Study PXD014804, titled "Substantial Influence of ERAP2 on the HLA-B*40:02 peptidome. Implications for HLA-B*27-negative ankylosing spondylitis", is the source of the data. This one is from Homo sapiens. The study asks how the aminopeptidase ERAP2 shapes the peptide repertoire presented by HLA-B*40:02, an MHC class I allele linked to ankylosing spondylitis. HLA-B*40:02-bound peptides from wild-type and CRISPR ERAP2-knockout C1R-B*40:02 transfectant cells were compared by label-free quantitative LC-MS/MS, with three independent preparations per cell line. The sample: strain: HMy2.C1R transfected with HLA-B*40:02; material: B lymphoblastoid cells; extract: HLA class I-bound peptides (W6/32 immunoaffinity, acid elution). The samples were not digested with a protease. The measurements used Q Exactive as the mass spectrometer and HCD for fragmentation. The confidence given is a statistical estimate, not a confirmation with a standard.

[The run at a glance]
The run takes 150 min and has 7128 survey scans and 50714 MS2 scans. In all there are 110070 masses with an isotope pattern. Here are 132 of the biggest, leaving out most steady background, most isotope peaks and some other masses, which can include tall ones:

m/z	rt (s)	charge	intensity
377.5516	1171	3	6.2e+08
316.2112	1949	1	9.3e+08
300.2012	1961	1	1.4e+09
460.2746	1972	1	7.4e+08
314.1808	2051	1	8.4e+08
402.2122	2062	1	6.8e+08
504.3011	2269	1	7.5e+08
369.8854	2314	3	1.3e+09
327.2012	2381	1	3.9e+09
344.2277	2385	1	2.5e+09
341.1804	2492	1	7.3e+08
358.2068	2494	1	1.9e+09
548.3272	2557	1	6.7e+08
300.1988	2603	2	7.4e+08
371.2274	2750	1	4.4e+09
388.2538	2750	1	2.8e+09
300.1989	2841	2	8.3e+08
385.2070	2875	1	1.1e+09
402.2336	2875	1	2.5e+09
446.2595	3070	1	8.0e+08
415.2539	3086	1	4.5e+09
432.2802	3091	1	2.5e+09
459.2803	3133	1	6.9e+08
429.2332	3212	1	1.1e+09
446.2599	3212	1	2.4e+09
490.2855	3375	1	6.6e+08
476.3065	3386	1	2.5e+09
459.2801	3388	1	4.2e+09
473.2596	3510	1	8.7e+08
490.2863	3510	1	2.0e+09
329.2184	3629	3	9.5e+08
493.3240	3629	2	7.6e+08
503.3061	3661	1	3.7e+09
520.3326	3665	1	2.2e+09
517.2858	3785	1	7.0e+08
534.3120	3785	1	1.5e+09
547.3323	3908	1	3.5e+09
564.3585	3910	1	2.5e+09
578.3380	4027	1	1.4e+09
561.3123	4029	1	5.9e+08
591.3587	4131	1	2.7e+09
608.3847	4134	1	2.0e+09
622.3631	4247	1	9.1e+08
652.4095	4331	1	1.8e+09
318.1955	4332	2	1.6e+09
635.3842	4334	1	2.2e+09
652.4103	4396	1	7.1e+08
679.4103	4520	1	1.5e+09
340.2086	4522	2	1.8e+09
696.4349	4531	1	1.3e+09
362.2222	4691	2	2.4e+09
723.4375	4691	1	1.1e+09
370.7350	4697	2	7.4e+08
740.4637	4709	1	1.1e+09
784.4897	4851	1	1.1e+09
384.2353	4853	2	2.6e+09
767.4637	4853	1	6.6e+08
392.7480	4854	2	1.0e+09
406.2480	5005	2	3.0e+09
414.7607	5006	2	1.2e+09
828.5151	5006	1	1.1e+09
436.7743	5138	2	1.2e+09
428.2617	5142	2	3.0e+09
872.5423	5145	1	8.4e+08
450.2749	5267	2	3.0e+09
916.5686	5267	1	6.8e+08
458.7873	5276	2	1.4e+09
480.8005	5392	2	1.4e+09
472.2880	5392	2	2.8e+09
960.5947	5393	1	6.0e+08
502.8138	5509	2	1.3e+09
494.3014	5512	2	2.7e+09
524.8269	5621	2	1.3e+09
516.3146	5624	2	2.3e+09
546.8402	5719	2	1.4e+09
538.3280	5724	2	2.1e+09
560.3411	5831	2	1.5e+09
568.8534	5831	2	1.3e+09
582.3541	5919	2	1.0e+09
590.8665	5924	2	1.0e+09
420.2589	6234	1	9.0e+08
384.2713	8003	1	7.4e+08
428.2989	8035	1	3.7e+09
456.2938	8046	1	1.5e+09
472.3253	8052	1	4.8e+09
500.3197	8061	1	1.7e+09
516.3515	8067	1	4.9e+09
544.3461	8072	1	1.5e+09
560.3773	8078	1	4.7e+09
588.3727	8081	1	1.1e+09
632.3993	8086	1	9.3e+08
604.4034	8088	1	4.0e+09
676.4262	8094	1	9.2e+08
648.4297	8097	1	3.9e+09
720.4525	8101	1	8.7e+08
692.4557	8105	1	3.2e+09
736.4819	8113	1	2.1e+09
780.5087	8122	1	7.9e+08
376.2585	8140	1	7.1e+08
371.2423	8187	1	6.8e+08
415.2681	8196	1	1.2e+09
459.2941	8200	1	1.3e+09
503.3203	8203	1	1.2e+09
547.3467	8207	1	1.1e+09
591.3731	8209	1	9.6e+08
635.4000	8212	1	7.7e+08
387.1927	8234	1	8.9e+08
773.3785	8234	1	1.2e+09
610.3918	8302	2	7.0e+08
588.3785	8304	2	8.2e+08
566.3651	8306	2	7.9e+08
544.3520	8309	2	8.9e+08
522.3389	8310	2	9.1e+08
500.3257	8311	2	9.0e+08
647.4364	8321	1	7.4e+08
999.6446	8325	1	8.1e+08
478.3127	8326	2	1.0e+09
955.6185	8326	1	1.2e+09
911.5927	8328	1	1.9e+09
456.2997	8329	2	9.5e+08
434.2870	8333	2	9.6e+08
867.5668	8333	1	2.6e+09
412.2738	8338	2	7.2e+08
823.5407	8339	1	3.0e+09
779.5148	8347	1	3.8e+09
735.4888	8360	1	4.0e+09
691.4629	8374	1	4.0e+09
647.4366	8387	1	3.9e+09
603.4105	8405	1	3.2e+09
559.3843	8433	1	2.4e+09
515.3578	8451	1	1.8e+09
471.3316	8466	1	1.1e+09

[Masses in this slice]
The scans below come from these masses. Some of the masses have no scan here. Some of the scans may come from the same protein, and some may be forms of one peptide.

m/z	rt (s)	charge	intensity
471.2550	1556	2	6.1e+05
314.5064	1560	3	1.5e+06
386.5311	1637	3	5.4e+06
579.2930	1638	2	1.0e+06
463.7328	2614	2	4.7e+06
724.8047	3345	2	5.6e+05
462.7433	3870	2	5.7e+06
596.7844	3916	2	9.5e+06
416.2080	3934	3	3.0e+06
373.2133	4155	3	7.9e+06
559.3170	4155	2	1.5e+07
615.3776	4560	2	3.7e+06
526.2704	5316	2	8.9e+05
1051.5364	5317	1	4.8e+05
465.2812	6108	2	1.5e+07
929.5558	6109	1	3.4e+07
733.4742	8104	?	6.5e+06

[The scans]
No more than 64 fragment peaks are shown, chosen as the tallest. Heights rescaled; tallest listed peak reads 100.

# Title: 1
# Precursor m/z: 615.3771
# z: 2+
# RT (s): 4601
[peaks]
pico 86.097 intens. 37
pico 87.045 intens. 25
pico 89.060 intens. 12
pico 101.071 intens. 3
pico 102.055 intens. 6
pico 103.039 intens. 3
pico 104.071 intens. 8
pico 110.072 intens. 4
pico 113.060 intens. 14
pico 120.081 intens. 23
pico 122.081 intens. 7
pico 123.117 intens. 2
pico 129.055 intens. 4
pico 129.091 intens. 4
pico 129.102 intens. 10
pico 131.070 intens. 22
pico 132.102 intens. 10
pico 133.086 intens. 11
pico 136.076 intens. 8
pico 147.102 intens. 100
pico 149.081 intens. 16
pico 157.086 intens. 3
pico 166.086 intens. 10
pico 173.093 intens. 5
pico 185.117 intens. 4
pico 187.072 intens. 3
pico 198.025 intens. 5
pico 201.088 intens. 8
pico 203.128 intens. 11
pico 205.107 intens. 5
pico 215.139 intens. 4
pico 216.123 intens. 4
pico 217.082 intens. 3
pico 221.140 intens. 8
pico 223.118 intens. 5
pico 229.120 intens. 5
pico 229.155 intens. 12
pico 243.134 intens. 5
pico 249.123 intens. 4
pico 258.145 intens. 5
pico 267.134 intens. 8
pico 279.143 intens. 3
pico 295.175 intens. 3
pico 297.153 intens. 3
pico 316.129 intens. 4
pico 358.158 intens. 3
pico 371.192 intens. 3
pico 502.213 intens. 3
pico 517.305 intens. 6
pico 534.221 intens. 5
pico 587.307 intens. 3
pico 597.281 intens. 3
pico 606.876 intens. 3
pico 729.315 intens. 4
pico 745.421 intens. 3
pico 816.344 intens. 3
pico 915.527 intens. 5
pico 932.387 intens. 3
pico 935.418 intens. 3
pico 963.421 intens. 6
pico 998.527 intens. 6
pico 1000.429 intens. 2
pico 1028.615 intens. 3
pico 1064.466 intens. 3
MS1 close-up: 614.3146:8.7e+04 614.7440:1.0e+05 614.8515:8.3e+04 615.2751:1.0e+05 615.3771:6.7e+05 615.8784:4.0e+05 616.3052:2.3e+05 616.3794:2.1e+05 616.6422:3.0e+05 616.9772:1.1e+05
Peak annotations: no assignments
Peptide: no confident match

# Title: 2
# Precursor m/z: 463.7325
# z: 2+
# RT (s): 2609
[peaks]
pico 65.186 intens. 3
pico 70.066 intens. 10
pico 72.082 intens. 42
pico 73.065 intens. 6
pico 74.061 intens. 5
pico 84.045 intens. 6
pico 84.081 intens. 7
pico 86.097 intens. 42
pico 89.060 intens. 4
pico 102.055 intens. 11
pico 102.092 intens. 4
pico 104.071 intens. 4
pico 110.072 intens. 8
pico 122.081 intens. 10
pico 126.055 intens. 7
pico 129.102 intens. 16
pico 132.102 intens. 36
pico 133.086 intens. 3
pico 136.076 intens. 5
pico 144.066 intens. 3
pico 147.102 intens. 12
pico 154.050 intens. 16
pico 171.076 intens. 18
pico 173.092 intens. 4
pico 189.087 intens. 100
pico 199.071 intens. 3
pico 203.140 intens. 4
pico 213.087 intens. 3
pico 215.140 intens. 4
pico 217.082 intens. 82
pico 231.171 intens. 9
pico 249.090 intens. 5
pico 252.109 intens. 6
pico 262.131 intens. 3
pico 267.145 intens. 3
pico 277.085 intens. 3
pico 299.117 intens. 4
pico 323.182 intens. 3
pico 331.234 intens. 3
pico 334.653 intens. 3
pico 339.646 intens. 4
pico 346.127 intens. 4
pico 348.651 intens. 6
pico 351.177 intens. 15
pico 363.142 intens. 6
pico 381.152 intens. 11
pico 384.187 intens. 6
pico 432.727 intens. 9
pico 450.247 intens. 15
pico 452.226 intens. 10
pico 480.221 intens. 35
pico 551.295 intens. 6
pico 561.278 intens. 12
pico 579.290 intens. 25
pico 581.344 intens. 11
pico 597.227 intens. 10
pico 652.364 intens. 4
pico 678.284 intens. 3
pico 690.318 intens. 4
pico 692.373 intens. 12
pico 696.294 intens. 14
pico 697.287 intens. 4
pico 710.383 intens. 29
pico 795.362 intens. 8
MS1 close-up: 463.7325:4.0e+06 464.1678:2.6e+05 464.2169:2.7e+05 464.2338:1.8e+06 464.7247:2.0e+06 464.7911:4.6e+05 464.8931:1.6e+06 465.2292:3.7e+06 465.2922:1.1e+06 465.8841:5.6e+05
Peak annotations: 132.102 [y1+ +L] | 231.171 [y2+ +V] | 581.344 [y6+] | 710.383 [y7+ +E] | 217.082 [b2+ +SE] | 346.127 [b3+ +E] | 597.227 [b6+ +GGH] | 299.117 [b6++] | 696.294 [b7+ +V] | 348.651 [b7++] | 795.362 [b8+ +V] | 692.373 [y7-H2O+] | 199.071 [b2-H2O+] | 678.284 [b7-H2O+] | 339.646 [b7-H2O++] | 189.087 [a2+] | 252.109 [int GGH] | 351.177 [int GGHV] | 381.152 [int EGGH] | 72.082 [Imm-V] | 84.045 [Imm-E-H2O] | 86.097 [Imm-L/I] | 102.055 [Imm-E] | 110.072 [Imm-H]
Peptide: SEEGGHVVL
Estimated probability: 0.98

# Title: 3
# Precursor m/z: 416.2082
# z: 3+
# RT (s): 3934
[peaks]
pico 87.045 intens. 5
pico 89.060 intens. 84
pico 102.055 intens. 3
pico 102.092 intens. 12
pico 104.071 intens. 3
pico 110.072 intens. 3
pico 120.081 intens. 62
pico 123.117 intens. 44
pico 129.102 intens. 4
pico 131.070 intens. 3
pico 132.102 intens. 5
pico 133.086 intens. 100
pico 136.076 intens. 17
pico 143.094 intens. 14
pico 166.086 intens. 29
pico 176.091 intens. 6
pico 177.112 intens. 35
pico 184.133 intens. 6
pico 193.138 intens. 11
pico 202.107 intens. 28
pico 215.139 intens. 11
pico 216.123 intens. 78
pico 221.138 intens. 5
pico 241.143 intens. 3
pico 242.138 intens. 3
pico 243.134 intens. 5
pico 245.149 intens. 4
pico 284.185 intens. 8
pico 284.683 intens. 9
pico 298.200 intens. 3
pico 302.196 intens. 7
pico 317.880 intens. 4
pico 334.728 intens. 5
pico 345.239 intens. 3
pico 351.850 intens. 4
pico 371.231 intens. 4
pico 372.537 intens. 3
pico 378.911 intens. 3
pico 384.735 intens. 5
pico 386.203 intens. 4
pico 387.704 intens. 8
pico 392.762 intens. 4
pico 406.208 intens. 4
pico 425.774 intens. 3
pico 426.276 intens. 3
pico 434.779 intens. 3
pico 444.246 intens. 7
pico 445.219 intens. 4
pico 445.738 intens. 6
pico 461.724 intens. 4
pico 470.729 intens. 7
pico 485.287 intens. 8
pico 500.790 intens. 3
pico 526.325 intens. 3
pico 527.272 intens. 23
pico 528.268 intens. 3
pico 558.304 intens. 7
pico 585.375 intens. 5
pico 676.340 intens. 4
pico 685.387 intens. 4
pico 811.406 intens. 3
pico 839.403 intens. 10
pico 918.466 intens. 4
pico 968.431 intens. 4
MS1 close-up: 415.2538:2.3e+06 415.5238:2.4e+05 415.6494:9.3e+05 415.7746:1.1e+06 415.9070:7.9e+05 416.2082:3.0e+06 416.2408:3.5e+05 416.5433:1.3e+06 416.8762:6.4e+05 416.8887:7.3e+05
Peak annotations: 166.086 [y1+ +F] | 243.134 [b2+ +LE] | 371.231 [b3+ +K] | 386.203 [b6++ +ERD] | 918.466 [b7+ +F] | 177.112 [b3-H2O++] | 215.139 [a2+] | 102.055 [Imm-E] | 120.081 [Imm-F] | 136.076 [Imm-Y]
Peptide: LEKERDFYF
Estimated probability: 0.95

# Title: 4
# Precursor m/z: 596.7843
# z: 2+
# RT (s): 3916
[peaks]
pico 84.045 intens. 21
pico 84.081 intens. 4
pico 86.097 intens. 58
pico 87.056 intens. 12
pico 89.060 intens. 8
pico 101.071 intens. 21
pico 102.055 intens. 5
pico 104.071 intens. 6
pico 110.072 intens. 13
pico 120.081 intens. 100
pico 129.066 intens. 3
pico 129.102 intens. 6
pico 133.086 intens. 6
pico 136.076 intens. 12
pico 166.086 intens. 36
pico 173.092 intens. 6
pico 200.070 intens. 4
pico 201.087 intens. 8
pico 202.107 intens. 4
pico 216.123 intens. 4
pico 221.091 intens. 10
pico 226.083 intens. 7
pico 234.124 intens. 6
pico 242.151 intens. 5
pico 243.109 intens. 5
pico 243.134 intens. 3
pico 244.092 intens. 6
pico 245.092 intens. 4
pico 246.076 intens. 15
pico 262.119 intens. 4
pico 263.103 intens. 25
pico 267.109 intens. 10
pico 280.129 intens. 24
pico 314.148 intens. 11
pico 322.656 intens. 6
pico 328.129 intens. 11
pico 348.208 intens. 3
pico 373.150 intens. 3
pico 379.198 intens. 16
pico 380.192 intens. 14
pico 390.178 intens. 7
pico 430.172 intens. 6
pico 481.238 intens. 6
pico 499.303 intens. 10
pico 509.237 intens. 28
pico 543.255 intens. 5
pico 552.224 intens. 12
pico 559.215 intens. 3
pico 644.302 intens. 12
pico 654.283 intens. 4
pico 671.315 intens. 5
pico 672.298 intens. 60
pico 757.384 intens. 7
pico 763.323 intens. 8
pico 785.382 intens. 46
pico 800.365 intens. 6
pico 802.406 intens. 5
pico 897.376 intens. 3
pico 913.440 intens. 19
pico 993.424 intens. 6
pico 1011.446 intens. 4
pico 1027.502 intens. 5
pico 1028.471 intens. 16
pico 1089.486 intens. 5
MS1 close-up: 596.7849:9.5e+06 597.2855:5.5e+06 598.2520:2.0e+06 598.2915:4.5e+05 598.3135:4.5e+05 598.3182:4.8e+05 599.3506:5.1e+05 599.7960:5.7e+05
Peak annotations: 166.086 [y1+ +F] | 280.129 [y2+ +N] | 243.134 [b2+ +LE] | 380.192 [b3+ +H] | 509.237 [b4+ +E] | 672.298 [b5+ +Y] | 785.382 [b6+ +I] | 913.440 [b7+ +Q] | 262.119 [y2-H2O+] | 263.103 [y2-NH3+] | 390.178 [y3-H2O+] | 654.283 [b5-H2O+] | 481.238 [a4+] | 644.302 [a5+] | 757.384 [a6+] | 242.151 [int IQ] | 243.109 [int QN] | 267.109 [int EH] | 430.172 [int HEY] | 543.255 [int HEYI] | 559.215 [int EHEY] | 84.045 [Imm-E-H2O] | 86.097 [Imm-L/I] | 87.056 [Imm-N] | 101.071 [Imm-Q] | 102.055 [Imm-E] | 110.072 [Imm-H] | 120.081 [Imm-F] | 136.076 [Imm-Y]
Peptide: LEHEYIQNF
Estimated probability: 0.99

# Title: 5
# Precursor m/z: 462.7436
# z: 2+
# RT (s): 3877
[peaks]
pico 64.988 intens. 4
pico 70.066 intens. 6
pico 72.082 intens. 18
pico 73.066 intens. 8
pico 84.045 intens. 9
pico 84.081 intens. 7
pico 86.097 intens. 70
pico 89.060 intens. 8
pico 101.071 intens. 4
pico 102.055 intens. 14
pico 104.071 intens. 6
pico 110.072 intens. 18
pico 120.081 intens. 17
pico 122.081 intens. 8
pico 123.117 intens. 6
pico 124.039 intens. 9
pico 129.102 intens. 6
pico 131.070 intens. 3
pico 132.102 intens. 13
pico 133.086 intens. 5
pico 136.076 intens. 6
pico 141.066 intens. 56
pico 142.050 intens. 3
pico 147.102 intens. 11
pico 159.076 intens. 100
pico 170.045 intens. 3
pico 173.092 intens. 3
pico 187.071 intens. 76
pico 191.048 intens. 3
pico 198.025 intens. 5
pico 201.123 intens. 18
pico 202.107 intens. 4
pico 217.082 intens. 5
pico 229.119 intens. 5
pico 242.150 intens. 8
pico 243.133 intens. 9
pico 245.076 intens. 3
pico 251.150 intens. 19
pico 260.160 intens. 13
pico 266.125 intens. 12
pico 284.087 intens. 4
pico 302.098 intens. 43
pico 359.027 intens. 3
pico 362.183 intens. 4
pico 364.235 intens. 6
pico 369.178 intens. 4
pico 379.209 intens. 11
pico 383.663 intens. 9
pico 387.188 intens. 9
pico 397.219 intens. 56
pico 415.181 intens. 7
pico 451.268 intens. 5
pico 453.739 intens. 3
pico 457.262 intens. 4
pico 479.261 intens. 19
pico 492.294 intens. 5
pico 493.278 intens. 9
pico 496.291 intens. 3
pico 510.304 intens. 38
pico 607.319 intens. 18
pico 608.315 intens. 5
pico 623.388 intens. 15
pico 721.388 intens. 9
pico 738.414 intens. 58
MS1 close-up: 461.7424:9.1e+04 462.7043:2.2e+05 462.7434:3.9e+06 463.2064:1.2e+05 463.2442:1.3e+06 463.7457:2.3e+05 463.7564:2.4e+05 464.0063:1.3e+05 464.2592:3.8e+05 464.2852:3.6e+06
Peak annotations: 132.102 [y1+ +L] | 260.160 [y2+ +Q] | 397.219 [y3+ +H] | 510.304 [y4+ +I] | 623.388 [y5+ +I] | 738.414 [y6+ +D] | 187.071 [b2+ +GE] | 302.098 [b3+ +D] | 415.181 [b4+ +I] | 242.150 [y2-H2O+] | 243.133 [y2-NH3+] | 379.209 [y3-H2O+] | 492.294 [y4-H2O+] | 493.278 [y4-NH3+] | 721.388 [y6-NH3+] | 284.087 [b3-H2O+] | 159.076 [a2+] | 387.188 [a4+] | 453.739 [precursor-H2O++] | 201.123 [int DI-CO] | 217.082 [int ED-CO] | 229.119 [int DI] | 245.076 [int ED] | 251.150 [int IH] | 266.125 [int HQ] | 364.235 [int IIH] | 479.261 [int DIIH] | 84.045 [Imm-E-H2O] | 86.097 [Imm-L/I] | 101.071 [Imm-Q] | 102.055 [Imm-E] | 110.072 [Imm-H]
Peptide: GEDIIHQL
Estimated probability: 0.99

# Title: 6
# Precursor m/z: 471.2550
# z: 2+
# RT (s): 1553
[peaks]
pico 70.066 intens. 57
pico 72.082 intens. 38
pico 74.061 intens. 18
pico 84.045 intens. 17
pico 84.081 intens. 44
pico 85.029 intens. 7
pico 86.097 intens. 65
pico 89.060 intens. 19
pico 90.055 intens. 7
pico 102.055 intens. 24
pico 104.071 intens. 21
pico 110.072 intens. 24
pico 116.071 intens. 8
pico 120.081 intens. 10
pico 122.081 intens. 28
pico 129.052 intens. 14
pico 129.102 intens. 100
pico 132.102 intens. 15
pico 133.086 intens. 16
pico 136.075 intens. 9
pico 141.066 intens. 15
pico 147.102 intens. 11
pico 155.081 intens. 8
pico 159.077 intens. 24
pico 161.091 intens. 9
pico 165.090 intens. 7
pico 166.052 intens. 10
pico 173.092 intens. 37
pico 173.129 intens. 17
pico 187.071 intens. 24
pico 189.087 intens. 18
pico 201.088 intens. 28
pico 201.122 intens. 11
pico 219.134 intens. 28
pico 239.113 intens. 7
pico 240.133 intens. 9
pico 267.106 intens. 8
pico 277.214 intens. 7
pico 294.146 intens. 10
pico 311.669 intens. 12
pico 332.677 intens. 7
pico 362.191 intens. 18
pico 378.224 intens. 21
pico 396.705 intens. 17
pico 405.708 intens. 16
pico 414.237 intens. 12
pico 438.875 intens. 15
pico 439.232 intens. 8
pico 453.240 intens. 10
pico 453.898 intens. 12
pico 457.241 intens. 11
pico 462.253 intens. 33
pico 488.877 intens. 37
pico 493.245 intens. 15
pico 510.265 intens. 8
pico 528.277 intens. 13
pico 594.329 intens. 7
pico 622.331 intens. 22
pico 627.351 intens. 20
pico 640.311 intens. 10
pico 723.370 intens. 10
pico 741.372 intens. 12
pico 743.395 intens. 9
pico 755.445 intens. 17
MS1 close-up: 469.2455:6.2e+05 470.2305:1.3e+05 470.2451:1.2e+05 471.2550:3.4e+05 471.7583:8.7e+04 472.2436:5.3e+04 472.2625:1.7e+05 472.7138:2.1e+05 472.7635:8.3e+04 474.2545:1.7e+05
Peak annotations: 132.102 [y1+ +L] | 219.134 [y2+ +S] | 457.241 [y4+ +HT] | 528.277 [y5+ +A] | 627.351 [y6+ +V] | 755.445 [y7+ +K] | 378.224 [y7++] | 187.071 [b2+ +GE] | 414.237 [b4+ +KV] | 622.331 [b6+ +AH] | 311.669 [b6++] | 362.191 [b7++ +T] | 405.708 [b8++ +S] | 201.122 [y2-H2O+] | 439.232 [y4-H2O+] | 510.265 [y5-H2O+] | 396.705 [b8-H2O++] | 159.077 [a2+] | 462.253 [precursor-H2O++] | 72.082 [Imm-V] | 74.061 [Imm-T] | 84.045 [Imm-E-H2O] | 84.081 [Imm-K-NH3] | 86.097 [Imm-L/I] | 102.055 [Imm-E] | 110.072 [Imm-H]
Peptide: GEKVAHTSL
Estimated probability: 0.99

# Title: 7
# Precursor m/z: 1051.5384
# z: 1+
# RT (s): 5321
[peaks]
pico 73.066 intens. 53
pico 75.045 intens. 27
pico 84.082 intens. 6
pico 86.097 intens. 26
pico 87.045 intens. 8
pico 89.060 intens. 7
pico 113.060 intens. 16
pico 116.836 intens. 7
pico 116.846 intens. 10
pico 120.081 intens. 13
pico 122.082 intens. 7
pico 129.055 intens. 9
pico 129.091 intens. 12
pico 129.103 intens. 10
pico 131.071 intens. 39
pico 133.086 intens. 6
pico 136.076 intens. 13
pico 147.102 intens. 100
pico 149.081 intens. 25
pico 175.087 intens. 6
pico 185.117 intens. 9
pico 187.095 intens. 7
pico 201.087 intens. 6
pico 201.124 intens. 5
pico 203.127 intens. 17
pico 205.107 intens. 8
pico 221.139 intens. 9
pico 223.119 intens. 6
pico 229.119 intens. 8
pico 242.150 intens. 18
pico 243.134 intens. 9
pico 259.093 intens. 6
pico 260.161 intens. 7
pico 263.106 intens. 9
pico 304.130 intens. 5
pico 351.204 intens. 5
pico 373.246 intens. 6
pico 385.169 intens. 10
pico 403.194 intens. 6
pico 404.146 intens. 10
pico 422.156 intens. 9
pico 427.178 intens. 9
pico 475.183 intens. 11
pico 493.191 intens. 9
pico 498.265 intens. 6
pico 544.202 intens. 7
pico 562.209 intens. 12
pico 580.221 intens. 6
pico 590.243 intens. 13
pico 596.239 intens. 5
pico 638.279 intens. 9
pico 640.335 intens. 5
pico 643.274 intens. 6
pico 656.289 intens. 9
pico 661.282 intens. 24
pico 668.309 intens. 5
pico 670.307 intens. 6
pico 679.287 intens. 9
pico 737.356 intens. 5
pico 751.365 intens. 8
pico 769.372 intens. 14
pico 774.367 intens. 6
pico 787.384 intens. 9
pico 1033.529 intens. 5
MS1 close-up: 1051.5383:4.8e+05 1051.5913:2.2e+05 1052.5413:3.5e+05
Peak annotations: 260.161 [y2+ +QL] | 373.246 [y3+ +L] | 259.093 [b2+ +EE] | 422.156 [b3+ +Y] | 493.191 [b4+ +A] | 580.221 [b5+ +S] | 679.287 [b6+ +V] | 242.150 [y2-H2O+] | 475.183 [b4-H2O+] | 562.209 [b5-H2O+] | 661.282 [b6-H2O+] | 774.367 [b7-H2O+] | 1033.529 [precursor-H2O+] | 86.097 [Imm-L/I] | 136.076 [Imm-Y]
Peptide: EEYASVLQL
Estimated probability: 0.90

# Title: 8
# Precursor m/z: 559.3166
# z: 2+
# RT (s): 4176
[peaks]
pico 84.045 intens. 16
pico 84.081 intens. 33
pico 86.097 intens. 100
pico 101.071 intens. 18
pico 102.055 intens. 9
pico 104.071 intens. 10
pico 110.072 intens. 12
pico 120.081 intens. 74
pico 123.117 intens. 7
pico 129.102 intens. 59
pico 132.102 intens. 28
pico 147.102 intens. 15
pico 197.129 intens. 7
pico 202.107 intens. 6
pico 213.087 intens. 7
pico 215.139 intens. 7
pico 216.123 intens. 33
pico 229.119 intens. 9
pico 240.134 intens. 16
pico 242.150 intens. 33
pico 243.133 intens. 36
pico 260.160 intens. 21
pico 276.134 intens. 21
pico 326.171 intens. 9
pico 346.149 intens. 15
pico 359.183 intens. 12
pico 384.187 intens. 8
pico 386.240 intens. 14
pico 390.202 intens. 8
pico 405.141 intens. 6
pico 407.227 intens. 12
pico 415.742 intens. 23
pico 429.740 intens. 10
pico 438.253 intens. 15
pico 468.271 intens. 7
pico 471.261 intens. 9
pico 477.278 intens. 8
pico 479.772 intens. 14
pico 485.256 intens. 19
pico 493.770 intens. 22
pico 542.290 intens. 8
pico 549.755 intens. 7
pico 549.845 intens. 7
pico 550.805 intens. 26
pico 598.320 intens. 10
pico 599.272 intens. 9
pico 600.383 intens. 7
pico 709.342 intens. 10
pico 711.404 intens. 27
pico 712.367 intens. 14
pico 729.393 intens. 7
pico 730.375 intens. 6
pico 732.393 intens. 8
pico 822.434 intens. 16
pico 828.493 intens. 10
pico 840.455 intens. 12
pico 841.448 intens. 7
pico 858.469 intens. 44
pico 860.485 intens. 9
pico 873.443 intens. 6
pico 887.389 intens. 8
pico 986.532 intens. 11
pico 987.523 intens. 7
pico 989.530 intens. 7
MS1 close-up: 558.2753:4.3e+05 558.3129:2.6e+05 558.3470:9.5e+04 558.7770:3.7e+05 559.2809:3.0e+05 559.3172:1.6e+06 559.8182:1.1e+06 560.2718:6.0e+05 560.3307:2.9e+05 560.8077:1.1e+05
Peak annotations: 132.102 [y1+ +L] | 260.160 [y2+ +Q] | 407.227 [y3+ +F] | 732.393 [y6+ +PDI] | 860.485 [y7+ +K] | 989.530 [y8+ +E] | 386.240 [b3+ +KEK] | 242.150 [b4++ +P] | 598.320 [b5+ +D] | 711.404 [b6+ +I] | 858.469 [b7+ +F] | 429.740 [b7++] | 986.532 [b8+ +Q] | 493.770 [b8++] | 243.133 [y2-NH3+] | 390.202 [y3-NH3+] | 240.134 [b2-H2O+] | 840.455 [b7-H2O+] | 841.448 [b7-NH3+] | 485.256 [b8-NH3++] | 550.805 [precursor-NH3++] | 213.087 [int PD] | 229.119 [int DI] | 276.134 [int FQ] | 326.171 [int PDI] | 84.045 [Imm-E-H2O] | 84.081 [Imm-K-NH3] | 86.097 [Imm-L/I] | 101.071 [Imm-Q] | 102.055 [Imm-E] | 120.081 [Imm-F]
Peptide: KEKPDIFQL
Estimated probability: 0.99

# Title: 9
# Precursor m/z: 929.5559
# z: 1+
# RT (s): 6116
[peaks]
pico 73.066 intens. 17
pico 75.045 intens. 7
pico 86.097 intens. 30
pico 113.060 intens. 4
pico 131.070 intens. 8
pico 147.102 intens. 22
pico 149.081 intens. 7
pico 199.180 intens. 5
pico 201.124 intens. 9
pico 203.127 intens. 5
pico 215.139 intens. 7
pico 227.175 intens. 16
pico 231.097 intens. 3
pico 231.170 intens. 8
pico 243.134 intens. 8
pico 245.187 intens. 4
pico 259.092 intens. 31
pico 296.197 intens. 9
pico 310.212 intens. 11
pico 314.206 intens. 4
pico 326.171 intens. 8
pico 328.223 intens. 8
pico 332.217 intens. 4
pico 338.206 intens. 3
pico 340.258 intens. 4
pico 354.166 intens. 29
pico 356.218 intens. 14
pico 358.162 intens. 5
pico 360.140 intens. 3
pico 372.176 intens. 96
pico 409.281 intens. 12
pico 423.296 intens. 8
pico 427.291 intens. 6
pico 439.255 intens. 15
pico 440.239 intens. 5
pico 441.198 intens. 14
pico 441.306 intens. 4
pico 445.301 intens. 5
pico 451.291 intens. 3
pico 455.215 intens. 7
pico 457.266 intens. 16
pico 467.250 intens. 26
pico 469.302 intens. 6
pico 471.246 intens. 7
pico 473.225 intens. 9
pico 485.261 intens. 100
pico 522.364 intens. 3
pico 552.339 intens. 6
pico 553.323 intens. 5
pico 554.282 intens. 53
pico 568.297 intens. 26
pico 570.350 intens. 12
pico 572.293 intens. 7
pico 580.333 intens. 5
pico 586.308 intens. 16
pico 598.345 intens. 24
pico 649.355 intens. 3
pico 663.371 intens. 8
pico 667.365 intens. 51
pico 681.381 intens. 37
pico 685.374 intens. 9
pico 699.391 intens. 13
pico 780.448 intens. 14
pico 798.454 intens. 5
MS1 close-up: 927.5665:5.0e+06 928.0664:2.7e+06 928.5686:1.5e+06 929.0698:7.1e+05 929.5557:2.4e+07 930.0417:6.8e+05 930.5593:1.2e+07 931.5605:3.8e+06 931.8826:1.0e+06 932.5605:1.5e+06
Peak annotations: 231.170 [y2+ +VL] | 332.217 [y3+ +T] | 445.301 [y4+ +I] | 259.092 [b2+ +EE] | 372.176 [b3+ +I] | 485.261 [b4+ +L] | 598.345 [b5+ +I] | 699.391 [b6+ +T] | 798.454 [b7+ +V] | 314.206 [y3-H2O+] | 427.291 [y4-H2O+] | 467.250 [b4-H2O+] | 580.333 [b5-H2O+] | 681.381 [b6-H2O+] | 780.448 [b7-H2O+] | 231.097 [a2+] | 457.266 [a4+] | 570.350 [a5+] | 199.180 [int IL-CO] | 201.124 [int TV] | 215.139 [int IT] | 227.175 [int IL] | 243.134 [int EI] | 310.212 [int LIT-H2O] | 328.223 [int LIT] | 338.206 [int EIL-H2O] | 340.258 [int ILI] | 356.218 [int EIL] | 441.306 [int ILIT] | 469.302 [int EILI] | 86.097 [Imm-L/I]
Peptide: EEILITVL
Estimated probability: 0.95

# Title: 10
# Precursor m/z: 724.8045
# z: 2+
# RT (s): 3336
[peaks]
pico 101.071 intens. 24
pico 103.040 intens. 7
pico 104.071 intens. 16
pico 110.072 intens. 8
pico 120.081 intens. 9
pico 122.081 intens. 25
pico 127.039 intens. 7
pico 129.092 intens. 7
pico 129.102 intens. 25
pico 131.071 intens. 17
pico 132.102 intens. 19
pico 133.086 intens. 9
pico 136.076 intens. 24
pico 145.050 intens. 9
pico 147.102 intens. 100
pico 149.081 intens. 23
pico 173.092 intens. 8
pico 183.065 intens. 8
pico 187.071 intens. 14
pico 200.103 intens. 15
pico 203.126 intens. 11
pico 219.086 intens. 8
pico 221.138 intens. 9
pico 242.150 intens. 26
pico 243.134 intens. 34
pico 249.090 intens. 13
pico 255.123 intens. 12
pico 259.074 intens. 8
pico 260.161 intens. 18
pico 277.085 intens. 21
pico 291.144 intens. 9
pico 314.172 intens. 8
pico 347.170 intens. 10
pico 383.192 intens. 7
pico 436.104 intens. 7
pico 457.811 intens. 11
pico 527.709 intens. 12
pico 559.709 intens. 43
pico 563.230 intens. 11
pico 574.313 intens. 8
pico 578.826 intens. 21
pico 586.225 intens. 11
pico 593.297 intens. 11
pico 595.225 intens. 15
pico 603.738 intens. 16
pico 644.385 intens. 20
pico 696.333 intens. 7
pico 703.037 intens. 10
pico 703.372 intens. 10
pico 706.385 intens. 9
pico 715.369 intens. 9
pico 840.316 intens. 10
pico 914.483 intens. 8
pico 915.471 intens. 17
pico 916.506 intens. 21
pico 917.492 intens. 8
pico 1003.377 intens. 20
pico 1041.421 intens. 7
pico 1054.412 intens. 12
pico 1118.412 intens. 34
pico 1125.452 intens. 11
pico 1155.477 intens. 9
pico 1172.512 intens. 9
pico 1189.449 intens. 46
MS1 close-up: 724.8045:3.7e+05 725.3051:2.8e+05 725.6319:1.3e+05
Peak annotations: 132.102 [y1+ +L] | 260.161 [y2+ +Q] | 1172.512 [y9+] | 277.085 [b2+ +M(+15.99)E] | 840.316 [b6+] | 1003.377 [b7+ +Y] | 1118.412 [b8+ +D] | 559.709 [b8++] | 1189.449 [b9+ +A] | 595.225 [b9++] | 242.150 [y2-H2O+] | 243.134 [y2-NH3+] | 314.172 [y3-NH3+] | 259.074 [b2-H2O+] | 1054.412 [b8-CH4SO+] | 1125.452 [b9-CH4SO+] | 586.225 [b9-H2O++] | 249.090 [a2+] | 101.071 [Imm-Q] | 136.076 [Imm-Y]
Peptide: M(+15.99)EYDREYDAQL
Estimated probability: 0.99

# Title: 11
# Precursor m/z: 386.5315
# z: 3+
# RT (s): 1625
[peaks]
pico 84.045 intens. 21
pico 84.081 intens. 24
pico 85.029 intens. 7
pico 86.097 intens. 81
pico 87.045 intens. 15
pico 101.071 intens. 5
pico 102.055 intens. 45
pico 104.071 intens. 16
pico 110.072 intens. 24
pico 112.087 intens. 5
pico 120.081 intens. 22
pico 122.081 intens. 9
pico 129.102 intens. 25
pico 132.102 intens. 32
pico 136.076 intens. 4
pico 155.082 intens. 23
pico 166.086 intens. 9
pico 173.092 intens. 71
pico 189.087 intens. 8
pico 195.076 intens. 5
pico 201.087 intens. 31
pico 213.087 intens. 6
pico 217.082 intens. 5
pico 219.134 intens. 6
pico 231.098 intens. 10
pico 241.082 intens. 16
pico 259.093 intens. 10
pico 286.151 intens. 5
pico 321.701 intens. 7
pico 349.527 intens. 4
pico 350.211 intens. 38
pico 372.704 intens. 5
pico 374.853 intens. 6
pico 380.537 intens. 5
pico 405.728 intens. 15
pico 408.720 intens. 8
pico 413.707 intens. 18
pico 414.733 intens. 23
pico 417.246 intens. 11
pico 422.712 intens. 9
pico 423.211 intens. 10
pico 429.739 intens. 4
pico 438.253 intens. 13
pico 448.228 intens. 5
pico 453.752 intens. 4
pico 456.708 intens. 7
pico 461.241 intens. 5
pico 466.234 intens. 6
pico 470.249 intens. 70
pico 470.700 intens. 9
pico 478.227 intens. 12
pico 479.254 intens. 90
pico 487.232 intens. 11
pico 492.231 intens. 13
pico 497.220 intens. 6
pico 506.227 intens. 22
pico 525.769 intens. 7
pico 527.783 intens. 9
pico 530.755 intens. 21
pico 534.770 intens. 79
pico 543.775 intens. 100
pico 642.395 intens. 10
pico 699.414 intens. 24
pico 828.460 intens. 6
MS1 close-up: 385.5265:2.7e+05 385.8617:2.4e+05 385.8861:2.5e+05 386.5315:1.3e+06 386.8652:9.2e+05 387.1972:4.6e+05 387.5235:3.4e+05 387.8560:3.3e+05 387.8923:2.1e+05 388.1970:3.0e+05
Peak annotations: 132.102 [y1+ +L] | 417.246 [y3+ +RE] | 642.395 [y5+ +PK] | 321.701 [y5++] | 699.414 [y6+ +G] | 350.211 [y6++] | 828.460 [y7+ +E] | 414.733 [y7++] | 479.254 [y8++ +E] | 543.775 [y9++ +E] | 201.087 [b2+ +AE] | 405.728 [y7-H2O++] | 470.249 [y8-H2O++] | 534.770 [y9-H2O++] | 173.092 [a2+] | 155.082 [int GP] | 231.098 [int EE-CO] | 241.082 [int EE-H2O] | 259.093 [int EE] | 286.151 [int RE] | 84.045 [Imm-E-H2O] | 84.081 [Imm-K-NH3] | 86.097 [Imm-L/I] | 102.055 [Imm-E] | 112.087 [Imm-R-NH3]
Peptide: AEEEGPKREL
Estimated probability: 0.99

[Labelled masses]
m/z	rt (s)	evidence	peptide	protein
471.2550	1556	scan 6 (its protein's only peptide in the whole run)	GEKVAHTSL	HSH2D (rests on one peptide)
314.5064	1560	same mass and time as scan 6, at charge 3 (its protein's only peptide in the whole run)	GEKVAHTSL	HSH2D (rests on one peptide)
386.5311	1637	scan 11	AEEEGPKREL	TCF25
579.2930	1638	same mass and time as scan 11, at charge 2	AEEEGPKREL	TCF25
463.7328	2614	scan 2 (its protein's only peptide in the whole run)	SEEGGHVVL	LAMA3 (rests on one peptide)
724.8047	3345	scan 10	M(+15.99)EYDREYDAQL	RIOK3
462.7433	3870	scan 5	GEDIIHQL	WDR75
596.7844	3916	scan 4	LEHEYIQNF	MAPRE1
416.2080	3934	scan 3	LEKERDFYF	MAPRE1 (or a close relative)
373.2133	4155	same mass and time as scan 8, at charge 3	KEKPDIFQL	WDR75
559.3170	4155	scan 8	KEKPDIFQL	WDR75
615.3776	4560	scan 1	unassigned	-
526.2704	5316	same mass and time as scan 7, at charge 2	EEYASVLQL	ORC3
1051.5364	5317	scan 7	EEYASVLQL	ORC3
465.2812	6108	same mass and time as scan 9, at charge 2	EEILITVL	EIF5A (or a close relative)
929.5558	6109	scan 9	EEILITVL	EIF5A (or a close relative)
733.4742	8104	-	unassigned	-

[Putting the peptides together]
- Scans 3 and 4: 2 peptides of Microtubule-associated protein RP/EB family member 1 (MAPRE1, Q15691). These scans cover residues 67-75 and 210-218 of its 268 residues. 1 of the peptides could also come from a close relative.
- Scans 5 and 8: 2 peptides of WD repeat-containing protein 75 (WDR75, Q8IWA0). These scans cover residues 121-129 and 801-808 of its 830 residues.